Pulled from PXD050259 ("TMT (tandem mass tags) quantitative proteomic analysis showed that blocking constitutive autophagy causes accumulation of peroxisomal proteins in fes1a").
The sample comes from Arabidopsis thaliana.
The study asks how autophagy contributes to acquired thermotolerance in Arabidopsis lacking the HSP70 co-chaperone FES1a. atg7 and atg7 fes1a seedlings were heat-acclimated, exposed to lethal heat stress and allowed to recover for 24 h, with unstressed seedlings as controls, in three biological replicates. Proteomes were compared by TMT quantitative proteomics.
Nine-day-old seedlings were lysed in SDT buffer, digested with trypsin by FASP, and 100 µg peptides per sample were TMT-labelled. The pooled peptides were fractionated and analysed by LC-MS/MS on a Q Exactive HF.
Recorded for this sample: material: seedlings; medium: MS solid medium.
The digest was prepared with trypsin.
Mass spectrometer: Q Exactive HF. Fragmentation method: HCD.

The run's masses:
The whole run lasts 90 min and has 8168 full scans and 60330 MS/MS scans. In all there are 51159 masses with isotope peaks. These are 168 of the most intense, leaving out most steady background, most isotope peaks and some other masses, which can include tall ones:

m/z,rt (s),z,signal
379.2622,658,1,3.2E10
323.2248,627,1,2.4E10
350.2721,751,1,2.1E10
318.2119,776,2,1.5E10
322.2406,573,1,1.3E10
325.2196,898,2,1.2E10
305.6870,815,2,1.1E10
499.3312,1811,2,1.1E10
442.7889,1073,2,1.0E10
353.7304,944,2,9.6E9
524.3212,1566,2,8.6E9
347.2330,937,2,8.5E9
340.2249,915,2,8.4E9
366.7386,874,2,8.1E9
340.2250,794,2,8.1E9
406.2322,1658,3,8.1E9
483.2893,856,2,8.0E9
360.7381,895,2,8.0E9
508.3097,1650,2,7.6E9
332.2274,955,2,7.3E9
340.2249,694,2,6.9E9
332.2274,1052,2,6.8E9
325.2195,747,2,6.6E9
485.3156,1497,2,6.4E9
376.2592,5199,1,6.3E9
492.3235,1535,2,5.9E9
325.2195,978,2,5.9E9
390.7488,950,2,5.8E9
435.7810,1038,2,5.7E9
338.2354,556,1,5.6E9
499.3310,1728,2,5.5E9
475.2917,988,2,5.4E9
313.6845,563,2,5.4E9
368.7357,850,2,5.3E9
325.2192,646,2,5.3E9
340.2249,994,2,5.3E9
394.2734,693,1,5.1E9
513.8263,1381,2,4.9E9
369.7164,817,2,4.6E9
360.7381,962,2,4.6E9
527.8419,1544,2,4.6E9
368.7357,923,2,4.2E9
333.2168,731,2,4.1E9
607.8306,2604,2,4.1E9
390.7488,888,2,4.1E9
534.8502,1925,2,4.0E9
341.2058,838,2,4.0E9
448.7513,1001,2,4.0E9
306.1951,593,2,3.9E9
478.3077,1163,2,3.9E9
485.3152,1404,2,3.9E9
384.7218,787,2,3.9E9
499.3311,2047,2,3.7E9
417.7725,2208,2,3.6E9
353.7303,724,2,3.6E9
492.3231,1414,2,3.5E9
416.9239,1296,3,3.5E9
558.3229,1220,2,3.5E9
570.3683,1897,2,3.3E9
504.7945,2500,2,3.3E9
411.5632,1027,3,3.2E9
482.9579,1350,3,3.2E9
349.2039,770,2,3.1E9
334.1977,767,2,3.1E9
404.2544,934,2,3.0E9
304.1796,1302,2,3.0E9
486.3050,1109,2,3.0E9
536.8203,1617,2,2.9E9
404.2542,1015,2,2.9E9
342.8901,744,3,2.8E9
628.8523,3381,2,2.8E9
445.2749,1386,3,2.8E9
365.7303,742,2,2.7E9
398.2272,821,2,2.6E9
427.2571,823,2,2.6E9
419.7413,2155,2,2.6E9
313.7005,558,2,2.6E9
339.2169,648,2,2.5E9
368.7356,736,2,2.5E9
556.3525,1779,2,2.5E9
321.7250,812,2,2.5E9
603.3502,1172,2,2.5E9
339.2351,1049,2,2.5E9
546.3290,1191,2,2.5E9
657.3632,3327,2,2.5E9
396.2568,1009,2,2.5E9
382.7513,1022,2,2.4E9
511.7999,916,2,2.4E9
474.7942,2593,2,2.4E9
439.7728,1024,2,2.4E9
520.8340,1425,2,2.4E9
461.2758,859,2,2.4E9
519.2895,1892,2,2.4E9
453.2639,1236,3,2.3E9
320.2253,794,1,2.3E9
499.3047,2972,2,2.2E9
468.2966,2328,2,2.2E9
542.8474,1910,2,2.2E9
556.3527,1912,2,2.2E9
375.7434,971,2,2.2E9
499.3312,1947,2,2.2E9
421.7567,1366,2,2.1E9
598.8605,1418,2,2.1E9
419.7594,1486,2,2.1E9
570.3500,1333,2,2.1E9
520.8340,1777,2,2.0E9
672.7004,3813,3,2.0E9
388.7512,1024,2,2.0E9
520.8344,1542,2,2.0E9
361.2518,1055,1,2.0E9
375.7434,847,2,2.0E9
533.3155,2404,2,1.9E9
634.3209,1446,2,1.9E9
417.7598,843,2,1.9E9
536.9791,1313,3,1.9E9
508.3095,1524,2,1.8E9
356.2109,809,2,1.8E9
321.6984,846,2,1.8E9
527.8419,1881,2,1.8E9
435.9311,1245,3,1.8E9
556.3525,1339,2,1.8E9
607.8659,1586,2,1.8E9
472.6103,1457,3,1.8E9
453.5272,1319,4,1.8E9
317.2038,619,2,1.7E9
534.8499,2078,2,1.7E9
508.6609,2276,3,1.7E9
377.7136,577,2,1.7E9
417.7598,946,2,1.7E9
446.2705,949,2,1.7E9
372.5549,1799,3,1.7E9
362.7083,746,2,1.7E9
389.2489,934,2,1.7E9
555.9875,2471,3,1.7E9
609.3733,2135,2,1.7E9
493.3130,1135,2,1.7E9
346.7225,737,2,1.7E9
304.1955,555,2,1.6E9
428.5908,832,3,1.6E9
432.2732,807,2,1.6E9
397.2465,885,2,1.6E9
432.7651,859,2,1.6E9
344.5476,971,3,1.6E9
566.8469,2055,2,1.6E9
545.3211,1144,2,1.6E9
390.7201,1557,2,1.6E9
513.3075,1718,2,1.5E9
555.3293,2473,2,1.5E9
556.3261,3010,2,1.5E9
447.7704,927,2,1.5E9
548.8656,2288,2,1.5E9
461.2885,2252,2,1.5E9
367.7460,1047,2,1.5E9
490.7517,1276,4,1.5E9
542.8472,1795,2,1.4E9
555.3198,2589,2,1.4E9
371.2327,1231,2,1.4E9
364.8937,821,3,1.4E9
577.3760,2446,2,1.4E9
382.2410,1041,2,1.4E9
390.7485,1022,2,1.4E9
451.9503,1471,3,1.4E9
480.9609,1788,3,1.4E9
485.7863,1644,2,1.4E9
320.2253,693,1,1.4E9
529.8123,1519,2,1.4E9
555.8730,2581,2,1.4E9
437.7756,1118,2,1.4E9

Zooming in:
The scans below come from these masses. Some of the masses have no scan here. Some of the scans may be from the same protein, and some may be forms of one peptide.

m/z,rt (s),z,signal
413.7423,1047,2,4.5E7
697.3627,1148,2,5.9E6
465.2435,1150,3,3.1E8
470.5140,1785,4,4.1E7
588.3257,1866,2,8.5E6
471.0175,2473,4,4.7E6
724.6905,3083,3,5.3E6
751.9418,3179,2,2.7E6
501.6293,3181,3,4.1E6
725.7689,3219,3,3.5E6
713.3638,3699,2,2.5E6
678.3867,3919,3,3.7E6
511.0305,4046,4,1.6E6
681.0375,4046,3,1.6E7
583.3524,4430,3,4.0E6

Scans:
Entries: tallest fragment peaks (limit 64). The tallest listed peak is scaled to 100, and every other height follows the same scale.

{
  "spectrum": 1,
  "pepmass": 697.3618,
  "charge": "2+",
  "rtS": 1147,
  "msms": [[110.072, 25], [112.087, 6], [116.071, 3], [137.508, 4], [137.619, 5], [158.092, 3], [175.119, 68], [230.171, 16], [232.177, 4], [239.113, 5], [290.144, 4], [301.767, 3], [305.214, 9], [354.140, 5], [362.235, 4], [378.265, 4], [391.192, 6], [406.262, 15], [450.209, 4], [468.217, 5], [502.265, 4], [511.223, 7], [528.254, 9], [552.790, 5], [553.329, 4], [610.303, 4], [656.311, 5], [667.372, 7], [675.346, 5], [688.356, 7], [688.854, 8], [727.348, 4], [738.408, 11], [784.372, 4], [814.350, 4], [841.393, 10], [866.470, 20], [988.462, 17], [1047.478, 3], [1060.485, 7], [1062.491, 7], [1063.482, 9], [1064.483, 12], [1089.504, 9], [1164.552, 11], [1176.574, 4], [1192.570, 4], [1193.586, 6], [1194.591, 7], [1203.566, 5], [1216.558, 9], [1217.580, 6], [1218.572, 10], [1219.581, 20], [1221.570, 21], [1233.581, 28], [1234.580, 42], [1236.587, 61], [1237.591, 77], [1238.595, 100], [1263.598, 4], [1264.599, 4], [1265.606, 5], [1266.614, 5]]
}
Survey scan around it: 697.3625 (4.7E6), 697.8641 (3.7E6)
Putative peptide: (+304.21)-TFGGAQHTDR
Chance of being right: 99%
Also possible: -
Labelled peaks: immonium H (110.072), immonium R-NH3 (112.087), y1-NH3+ (158.092), y1+ (175.119), y2+ (290.144), intact tag (305.214), internal HTD (354.140), a1+ (378.265), y3+ (391.192), b1+ (406.262), b7++ (502.265), y4-NH3+ (511.223), y4+ (528.254), b8++ (552.790), b2+ (553.329), b9++ (610.303), y5+ (656.311), b4+ (667.372), precursor-H2O++ (688.356), precursor-NH3++ (688.854), y6+ (727.348), b5+ (738.408), y7+ (784.372), y8+ (841.393), b6+ (866.470), y9+ (988.462), b9+ (1219.581)

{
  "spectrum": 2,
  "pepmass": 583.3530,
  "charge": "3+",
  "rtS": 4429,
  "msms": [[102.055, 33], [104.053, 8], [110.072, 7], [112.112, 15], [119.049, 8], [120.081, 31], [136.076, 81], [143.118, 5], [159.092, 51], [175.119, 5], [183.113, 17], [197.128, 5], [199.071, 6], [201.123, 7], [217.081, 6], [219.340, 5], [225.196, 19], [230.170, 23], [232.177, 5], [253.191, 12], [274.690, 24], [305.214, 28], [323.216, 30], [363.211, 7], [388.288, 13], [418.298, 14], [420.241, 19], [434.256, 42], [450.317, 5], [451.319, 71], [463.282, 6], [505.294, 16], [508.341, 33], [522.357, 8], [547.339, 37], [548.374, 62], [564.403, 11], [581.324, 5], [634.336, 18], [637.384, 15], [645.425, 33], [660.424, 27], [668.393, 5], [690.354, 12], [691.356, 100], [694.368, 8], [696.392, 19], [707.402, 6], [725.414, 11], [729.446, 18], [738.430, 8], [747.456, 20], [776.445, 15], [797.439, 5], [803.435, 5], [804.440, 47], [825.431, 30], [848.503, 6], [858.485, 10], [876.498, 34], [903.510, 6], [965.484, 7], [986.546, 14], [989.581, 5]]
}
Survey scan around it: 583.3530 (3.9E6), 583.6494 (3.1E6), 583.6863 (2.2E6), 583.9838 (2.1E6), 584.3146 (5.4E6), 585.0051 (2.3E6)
Putative peptide: (+304.21)-ELLSELNPPK(+304.21)
Chance of being right: 99%
Also possible: -
Labelled peaks: immonium E (102.055), y2++ (274.690), intact tag (305.214), y3++ (323.216), b1+ (434.256), y1+ (451.319), b2+ (547.339), y2+ (548.374), y3+ (645.425), b3+ (660.424), b4-H2O+ (729.446), b4+ (747.456), a5+ (848.503), b5-H2O+ (858.485), b5+ (876.498), b6+ (989.581)

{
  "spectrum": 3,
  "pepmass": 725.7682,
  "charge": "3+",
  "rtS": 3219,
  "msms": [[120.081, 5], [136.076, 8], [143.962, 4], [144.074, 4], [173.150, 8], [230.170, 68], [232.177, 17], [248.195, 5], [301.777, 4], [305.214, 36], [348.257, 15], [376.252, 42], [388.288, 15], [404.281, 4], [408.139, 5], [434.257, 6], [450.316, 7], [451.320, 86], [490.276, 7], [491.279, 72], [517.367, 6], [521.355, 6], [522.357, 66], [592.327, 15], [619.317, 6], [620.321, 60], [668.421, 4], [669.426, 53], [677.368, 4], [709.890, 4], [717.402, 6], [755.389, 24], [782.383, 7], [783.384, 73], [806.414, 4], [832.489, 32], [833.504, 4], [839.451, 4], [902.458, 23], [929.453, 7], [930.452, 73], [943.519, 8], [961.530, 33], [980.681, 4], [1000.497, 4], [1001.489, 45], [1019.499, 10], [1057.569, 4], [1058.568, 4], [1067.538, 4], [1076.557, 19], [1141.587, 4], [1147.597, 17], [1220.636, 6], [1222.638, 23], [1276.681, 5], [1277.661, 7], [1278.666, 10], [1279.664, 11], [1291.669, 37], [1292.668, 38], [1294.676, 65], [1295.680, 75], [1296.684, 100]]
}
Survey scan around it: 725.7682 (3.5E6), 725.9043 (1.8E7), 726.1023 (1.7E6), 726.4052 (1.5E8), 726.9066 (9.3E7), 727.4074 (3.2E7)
Putative peptide: unassigned
Several fragments fit a peptide of similar m/z: (+304.21)-ADEYFAK(+304.21) (2+, m/z 726.41): y1+ (451.320), b2+ (491.279), y2+ (522.357), b3+ (620.321), y3+ (669.426), b4+ (783.384), y4+ (832.489), b5+ (930.452), y5+ (961.530), b6+ (1001.489), y6+ (1076.557)

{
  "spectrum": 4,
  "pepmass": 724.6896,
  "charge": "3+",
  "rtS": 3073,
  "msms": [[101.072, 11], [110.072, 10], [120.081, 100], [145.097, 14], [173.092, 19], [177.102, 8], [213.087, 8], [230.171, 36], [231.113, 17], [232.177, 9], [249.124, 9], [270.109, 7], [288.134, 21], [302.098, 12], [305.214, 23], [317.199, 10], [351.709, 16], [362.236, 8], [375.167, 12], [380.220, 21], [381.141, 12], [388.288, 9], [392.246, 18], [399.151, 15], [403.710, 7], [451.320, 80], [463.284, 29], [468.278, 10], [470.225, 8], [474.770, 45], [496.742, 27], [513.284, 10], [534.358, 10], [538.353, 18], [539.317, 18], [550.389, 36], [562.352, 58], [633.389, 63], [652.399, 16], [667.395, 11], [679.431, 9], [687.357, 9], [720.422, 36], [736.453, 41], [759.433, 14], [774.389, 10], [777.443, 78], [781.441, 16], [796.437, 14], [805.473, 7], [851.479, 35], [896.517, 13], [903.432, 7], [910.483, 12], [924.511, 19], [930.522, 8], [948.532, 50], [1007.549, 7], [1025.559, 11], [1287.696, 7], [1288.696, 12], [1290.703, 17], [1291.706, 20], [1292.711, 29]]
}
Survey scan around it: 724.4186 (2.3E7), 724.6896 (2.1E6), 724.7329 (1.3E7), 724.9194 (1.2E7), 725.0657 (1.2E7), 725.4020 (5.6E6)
Putative peptide: (+304.21)-YHSNADLYESPAASWR at M+1
Chance of being right: 65%
Also possible: -
Labelled peaks: immonium H (110.072), intact tag (305.214), b4++ (403.710), b1+ (468.278), b6++ (496.742), y6+ (687.357), y7+ (774.389), y8+ (903.432)

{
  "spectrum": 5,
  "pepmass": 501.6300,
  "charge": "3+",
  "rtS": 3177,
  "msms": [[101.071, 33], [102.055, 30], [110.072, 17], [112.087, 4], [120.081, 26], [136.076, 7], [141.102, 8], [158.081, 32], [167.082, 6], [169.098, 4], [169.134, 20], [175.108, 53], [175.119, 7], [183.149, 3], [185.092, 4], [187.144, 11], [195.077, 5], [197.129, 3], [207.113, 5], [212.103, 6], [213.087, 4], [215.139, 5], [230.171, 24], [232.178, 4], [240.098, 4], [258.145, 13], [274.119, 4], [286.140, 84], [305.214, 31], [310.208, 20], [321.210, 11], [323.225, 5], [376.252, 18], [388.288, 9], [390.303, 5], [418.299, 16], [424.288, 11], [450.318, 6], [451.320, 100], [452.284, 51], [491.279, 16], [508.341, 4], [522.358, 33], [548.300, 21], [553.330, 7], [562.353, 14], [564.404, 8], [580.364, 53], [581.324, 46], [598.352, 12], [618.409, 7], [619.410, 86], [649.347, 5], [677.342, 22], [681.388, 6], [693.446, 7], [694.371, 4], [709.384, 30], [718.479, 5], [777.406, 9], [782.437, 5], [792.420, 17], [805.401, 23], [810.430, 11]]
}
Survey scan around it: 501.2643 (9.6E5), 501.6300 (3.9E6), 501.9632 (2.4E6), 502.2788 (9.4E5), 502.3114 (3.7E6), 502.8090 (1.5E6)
Putative peptide: (+304.21)-FEQTIEK(+304.21)
Chance of being right: 99%
Also possible: -
Labelled peaks: immonium Q (101.071), immonium E (102.055), immonium F (120.081), intact tag (305.214), a1+ (424.288), y1+ (451.320), b1+ (452.284), a2+ (553.330), y2-H2O+ (562.353), y2+ (580.364), b2+ (581.324), a3+ (681.388), y3+ (693.446), b3+ (709.384), a4+ (782.437), b4-H2O+ (792.420), b4+ (810.430)

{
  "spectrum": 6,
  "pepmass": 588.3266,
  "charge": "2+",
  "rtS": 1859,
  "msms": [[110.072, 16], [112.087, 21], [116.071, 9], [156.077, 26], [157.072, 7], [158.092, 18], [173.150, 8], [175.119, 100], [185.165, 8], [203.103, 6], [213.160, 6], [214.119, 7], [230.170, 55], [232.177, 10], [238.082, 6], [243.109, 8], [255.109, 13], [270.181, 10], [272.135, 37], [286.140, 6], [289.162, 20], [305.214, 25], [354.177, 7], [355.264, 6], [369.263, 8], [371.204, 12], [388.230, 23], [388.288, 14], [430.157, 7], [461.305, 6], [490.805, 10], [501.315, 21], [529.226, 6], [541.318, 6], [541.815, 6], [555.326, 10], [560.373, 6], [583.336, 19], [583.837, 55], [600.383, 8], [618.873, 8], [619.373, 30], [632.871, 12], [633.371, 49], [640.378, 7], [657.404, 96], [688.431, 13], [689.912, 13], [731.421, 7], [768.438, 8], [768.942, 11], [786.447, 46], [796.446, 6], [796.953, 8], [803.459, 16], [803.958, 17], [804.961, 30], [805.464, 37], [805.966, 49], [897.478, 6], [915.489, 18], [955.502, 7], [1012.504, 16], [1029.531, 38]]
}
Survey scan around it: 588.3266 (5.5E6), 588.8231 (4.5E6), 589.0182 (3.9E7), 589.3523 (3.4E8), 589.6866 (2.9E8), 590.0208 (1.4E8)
Putative peptide: unknown

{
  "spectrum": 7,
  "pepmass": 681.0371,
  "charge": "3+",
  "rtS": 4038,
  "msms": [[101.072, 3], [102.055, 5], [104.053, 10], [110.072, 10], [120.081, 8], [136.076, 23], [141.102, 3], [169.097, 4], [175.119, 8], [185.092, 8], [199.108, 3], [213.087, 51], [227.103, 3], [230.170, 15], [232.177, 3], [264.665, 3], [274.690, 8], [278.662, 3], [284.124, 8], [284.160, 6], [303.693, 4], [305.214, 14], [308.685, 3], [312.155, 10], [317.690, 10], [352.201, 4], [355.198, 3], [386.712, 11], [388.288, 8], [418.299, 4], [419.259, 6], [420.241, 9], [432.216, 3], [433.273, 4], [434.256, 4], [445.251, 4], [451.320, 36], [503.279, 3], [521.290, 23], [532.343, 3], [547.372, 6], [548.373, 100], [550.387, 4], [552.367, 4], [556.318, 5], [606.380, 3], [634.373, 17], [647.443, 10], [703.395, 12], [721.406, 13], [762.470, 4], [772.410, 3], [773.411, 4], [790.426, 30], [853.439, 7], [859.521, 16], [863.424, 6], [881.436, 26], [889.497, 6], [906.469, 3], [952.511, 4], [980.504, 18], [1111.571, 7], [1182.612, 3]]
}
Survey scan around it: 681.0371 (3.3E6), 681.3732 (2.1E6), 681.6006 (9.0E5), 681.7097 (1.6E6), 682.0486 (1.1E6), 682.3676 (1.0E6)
Putative peptide: (+304.21)-DTLSC(+57.02)VMAPDVPK(+304.21)
Chance of being right: 99%
Also possible: -
Labelled peaks: immonium M (104.053), internal AP-CO (141.102), internal AP (169.097), internal PD-CO (185.092), internal PD (213.087), y2++ (274.690), internal APD (284.124), intact tag (305.214), internal PDV (312.155), b1+ (420.241), y1+ (451.320), b2-H2O+ (503.279), b2+ (521.290), y2+ (548.373), a3+ (606.380), b3+ (634.373), y3+ (647.443), b4-H2O+ (703.395), b4+ (721.406), y4+ (762.470), a5+ (853.439), y5+ (859.521), b5-H2O+ (863.424), b5+ (881.436), a6+ (952.511), b6+ (980.504)

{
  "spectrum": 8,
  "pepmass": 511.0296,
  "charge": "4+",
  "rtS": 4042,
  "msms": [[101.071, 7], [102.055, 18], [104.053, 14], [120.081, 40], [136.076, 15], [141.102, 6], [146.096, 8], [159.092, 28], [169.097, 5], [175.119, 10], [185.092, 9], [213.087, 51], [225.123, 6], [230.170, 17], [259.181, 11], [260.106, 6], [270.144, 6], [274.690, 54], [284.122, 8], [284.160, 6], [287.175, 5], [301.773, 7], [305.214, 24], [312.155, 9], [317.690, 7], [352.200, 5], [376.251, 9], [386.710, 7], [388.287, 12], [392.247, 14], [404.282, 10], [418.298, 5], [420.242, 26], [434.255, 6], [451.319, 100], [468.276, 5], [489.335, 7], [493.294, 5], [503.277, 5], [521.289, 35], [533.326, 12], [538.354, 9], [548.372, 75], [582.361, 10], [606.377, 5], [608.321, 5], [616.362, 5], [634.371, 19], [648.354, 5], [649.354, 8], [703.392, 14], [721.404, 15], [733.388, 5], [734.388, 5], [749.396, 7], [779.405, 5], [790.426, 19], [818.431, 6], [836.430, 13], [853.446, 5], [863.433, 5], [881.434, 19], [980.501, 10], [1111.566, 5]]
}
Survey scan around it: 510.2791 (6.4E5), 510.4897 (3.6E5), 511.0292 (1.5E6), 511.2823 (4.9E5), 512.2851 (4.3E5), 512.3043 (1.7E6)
Same neutral mass as scan 7, at another charge and at about the same time. Recurring here: scan 7's b2+, b3+, b4+, b5+, b6+, y1+, y2+ and y2++.
Putative peptide: (+304.21)-DTLSC(+57.02)VMAPDVPK(+304.21)
Chance of being right: 99%
Also possible: -
Labelled peaks: immonium M (104.053), internal AP-CO (141.102), internal AP (169.097), internal PD-CO (185.092), internal PD (213.087), internal C(+57.02)V (260.106), y2++ (274.690), internal APD (284.122), intact tag (305.214), internal PDV (312.155), a1+ (392.247), b1+ (420.242), y1+ (451.319), a2+ (493.294), b2-H2O+ (503.277), b2+ (521.289), y2+ (548.372), a3+ (606.377), b3-H2O+ (616.362), b3+ (634.371), b4-H2O+ (703.392), b4+ (721.404), a5+ (853.446), b5-H2O+ (863.433), b5+ (881.434), b6+ (980.501)

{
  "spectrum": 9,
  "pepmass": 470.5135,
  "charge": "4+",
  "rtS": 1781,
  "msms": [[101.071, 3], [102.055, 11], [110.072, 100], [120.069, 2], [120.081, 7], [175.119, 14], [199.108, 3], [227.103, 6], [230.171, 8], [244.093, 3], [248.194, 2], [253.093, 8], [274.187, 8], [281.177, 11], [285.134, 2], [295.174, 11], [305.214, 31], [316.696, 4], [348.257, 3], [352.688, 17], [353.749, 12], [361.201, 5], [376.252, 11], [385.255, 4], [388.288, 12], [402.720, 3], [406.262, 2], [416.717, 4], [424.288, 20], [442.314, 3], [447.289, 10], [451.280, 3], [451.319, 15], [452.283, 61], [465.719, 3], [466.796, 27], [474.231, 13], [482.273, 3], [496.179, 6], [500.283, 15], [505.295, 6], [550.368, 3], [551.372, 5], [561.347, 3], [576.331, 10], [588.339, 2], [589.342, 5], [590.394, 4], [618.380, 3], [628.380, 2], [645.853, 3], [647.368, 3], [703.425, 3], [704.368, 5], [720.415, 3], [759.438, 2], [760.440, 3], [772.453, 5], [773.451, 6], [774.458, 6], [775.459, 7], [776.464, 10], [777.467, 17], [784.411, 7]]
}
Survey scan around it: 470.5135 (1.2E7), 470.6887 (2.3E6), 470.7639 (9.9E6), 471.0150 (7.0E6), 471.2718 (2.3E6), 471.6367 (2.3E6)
Putative peptide: (+304.21)-FHDQDPEVRK(+304.21)
Chance of being right: 99%
Also possible: -
Labelled peaks: immonium Q (101.071), immonium E (102.055), immonium H (110.072), immonium F (120.081), internal PE-CO (199.108), internal PE (227.103), internal DQ (244.093), internal HD (253.093), b2++ (295.174), intact tag (305.214), b3++ (352.688), y3++ (353.749), b4++ (416.717), a1+ (424.288), y1+ (451.319), b1+ (452.283), b5-NH3++ (465.719), y5++ (466.796), b5++ (474.231), internal PEVR (482.273), internal HDQD (496.179), a2+ (561.347), y7++ (588.339), b2+ (589.342), y2-NH3+ (590.394), y8++ (645.853), b3+ (704.368)

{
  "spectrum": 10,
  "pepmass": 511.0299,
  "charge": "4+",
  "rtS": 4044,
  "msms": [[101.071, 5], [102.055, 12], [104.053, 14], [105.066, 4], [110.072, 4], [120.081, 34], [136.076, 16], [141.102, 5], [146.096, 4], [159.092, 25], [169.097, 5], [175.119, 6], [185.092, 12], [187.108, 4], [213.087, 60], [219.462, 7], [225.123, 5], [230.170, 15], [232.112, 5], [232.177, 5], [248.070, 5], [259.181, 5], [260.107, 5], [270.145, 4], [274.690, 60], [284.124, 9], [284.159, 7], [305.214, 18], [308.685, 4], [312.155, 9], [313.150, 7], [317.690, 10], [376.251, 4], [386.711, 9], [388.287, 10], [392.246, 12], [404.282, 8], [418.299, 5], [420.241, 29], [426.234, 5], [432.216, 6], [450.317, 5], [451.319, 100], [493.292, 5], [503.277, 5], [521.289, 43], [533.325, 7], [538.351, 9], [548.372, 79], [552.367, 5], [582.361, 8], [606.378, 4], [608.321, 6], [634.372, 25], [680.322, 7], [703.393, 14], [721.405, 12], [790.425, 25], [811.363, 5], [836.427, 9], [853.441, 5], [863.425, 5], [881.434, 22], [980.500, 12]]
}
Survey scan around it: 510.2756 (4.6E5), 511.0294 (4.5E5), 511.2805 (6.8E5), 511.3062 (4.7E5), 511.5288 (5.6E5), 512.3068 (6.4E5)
Same neutral mass as scan 7, at another charge and at about the same time. Shared peaks include that scan's b2+, b3+, b4+, b5+, b6+, y1+, y2+ and y2++.
Putative peptide: (+304.21)-DTLSC(+57.02)VMAPDVPK(+304.21)
Chance of being right: 99%
Also possible: -
Labelled peaks: immonium M (104.053), internal AP-CO (141.102), internal AP (169.097), internal PD-CO (185.092), internal PD (213.087), internal C(+57.02)V-CO (232.112), internal SC(+57.02) (248.070), internal C(+57.02)V (260.107), y2++ (274.690), internal APD (284.124), intact tag (305.214), internal PDV (312.155), a1+ (392.246), b1+ (420.241), y1+ (451.319), a2+ (493.292), b2-H2O+ (503.277), b2+ (521.289), y2+ (548.372), a3+ (606.378), b3+ (634.372), b4-H2O+ (703.393), b4+ (721.405), a5+ (853.441), b5-H2O+ (863.425), b5+ (881.434), b6+ (980.500)

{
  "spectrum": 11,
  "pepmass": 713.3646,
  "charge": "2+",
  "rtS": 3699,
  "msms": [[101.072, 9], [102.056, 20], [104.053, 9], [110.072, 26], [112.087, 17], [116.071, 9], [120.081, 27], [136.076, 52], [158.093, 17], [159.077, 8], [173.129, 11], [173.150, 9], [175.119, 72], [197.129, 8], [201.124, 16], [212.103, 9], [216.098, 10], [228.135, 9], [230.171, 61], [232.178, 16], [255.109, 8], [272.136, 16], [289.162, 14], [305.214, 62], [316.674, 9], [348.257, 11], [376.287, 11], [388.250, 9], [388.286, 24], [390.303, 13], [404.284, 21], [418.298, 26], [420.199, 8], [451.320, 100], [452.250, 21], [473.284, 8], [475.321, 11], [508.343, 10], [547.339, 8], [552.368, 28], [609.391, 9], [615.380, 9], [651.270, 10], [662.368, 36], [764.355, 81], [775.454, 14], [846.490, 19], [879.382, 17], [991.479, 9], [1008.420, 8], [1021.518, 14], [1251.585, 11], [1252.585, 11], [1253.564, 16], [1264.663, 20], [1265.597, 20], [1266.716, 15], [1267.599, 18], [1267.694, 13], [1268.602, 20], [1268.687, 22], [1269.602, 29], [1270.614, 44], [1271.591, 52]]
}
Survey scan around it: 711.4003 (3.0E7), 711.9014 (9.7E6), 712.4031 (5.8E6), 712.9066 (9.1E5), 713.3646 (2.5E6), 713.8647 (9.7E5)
Putative peptide: (+304.21)-LEDLAC(+57.02)MNR
Chance of being right: 99%
Also possible: -
Labelled peaks: immonium E (102.056), immonium M (104.053), immonium R-NH3 (112.087), y1-NH3+ (158.093), y1+ (175.119), y2-NH3+ (272.136), y2+ (289.162), intact tag (305.214), a1+ (390.303), b1+ (418.298), y3+ (420.199), b2+ (547.339), y5+ (651.270), b3+ (662.368), y6+ (764.355), b4+ (775.454), b5+ (846.490), y7+ (879.382), y8+ (1008.420)

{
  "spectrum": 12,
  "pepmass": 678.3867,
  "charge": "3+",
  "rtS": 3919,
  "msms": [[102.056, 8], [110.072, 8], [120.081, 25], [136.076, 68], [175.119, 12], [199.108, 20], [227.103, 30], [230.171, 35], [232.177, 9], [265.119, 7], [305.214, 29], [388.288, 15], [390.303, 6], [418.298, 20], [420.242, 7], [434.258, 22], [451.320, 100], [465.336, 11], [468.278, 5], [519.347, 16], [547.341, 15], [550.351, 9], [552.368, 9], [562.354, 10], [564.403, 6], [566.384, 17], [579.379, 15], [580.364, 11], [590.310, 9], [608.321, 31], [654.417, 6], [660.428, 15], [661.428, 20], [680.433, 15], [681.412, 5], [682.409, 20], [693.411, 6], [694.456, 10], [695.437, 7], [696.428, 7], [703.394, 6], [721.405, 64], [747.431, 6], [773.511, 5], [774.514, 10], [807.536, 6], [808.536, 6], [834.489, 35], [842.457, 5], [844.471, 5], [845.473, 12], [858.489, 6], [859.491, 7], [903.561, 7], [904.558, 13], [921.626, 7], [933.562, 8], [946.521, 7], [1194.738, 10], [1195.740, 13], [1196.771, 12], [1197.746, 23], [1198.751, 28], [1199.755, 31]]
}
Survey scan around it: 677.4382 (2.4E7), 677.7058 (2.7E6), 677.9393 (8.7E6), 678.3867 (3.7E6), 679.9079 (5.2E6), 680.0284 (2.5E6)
Putative peptide: unknown

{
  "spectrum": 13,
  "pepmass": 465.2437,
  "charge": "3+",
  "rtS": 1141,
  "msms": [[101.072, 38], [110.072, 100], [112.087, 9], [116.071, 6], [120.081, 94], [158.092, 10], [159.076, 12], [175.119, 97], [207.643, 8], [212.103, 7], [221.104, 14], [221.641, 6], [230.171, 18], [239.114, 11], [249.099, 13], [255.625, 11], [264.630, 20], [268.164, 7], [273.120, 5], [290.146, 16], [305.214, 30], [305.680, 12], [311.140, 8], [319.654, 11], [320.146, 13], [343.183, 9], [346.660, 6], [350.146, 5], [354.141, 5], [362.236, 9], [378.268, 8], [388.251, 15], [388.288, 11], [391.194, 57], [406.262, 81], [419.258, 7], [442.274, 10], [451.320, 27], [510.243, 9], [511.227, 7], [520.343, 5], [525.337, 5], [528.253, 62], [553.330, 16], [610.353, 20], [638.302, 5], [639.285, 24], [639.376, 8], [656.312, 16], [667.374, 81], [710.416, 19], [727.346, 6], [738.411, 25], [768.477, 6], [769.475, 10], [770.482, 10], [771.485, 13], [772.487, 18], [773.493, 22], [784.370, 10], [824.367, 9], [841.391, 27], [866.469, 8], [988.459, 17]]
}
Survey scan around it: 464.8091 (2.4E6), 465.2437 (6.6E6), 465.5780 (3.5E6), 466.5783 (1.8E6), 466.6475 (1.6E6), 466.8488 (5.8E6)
The same neutral mass as scan 1, at another charge and at about the same time. Recurring here: that scan's y2+, y3+, y4+, y5+, y6+, y7+, y8+ and y9+.
Putative peptide: (+304.21)-TFGGAQHTDR
Chance of being right: 99%
Also possible: -
Labelled peaks: immonium Q (101.072), immonium H (110.072), immonium R-NH3 (112.087), immonium F (120.081), y1-NH3+ (158.092), y1+ (175.119), internal HT-H2O (221.104), internal HT (239.114), y4-H2O++ (255.625), y4++ (264.630), y2-NH3+ (273.120), y2+ (290.146), intact tag (305.214), y5-H2O++ (319.654), y5-NH3++ (320.146), internal HTD (354.141), a1+ (378.268), y3+ (391.194), b1+ (406.262), y4-H2O+ (510.243), y4-NH3+ (511.227), a2+ (525.337), y4+ (528.253), b2+ (553.330), b3+ (610.353), y5-H2O+ (638.302), y5-NH3+ (639.285), a4+ (639.376), y5+ (656.312), b4+ (667.374), a5+ (710.416), y6+ (727.346), b5+ (738.411), y7+ (784.370), y8-NH3+ (824.367), y8+ (841.391), b6+ (866.469), y9+ (988.459)

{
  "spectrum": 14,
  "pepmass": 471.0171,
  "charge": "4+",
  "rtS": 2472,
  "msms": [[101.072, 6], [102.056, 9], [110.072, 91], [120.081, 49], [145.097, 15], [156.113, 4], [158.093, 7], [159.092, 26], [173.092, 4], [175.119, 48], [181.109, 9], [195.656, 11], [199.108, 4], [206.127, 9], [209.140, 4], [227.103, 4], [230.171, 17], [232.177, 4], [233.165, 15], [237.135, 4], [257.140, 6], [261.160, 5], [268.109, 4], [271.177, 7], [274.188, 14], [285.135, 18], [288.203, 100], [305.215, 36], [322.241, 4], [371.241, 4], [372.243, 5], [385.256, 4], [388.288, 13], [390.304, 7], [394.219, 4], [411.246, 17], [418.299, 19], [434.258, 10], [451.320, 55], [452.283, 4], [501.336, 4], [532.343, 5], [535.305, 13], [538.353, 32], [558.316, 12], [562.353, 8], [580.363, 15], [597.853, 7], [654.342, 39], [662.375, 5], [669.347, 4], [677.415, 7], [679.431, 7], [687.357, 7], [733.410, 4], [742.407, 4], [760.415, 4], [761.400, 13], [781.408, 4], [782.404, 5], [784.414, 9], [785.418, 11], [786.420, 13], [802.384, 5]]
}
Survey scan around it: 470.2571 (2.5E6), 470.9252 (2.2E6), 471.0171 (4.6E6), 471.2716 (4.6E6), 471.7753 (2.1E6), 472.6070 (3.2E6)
Putative peptide: (+304.21)-INK(+304.21)DDEFHVR
Chance of being right: 99%
Also possible: -
Labelled peaks: immonium E (102.056), immonium H (110.072), immonium F (120.081), y1-NH3+ (158.093), y1+ (175.119), y3++ (206.127), y2+ (274.188), intact tag (305.215), a1+ (390.304), y3-NH3+ (394.219), y3+ (411.246), b1+ (418.299), b2+ (532.343), y4+ (558.316), b5++ (597.853), b6++ (662.375), y5-H2O+ (669.347), y5+ (687.357), y6+ (802.384)

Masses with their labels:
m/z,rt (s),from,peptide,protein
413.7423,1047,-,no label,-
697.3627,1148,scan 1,(+304.21)-TFGGAQHTDR,GSL-OH
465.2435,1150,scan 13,(+304.21)-TFGGAQHTDR,GSL-OH
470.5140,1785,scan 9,(+304.21)-FHDQDPEVRK(+304.21),GSL-OH
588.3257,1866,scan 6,no label,-
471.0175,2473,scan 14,(+304.21)-INK(+304.21)DDEFHVR,TIC214
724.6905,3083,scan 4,(+304.21)-YHSNADLYESPAASWR at M+1 (uncertain),"GSL-OH, if the peptide is right"
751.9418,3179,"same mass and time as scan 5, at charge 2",(+304.21)-FEQTIEK(+304.21),TIC214
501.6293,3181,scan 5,(+304.21)-FEQTIEK(+304.21),TIC214
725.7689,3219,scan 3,no label,-
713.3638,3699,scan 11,(+304.21)-LEDLAC(+57.02)MNR,TIC214
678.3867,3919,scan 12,no label,-
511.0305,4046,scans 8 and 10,(+304.21)-DTLSC(+57.02)VMAPDVPK(+304.21),GSL-OH
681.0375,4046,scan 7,(+304.21)-DTLSC(+57.02)VMAPDVPK(+304.21),GSL-OH
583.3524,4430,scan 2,(+304.21)-ELLSELNPPK(+304.21),GSL-OH

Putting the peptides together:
- Scans 1, 2, 7, 8, 9, 10 and 13: 4 peptides of Probable 2-oxoacid dependent dioxygenase (GSL-OH, Q9SKK4). These scans cover residues 109-118, 147-159, 225-234 and 322-331 of its 359 residues. Scan 4 may belong here too.
- Scans 5, 11 and 14: 3 peptides of Protein TIC 214 (TIC214, P56785). These scans cover residues 302-311, 535-541 and 1753-1761 of its 1786 residues.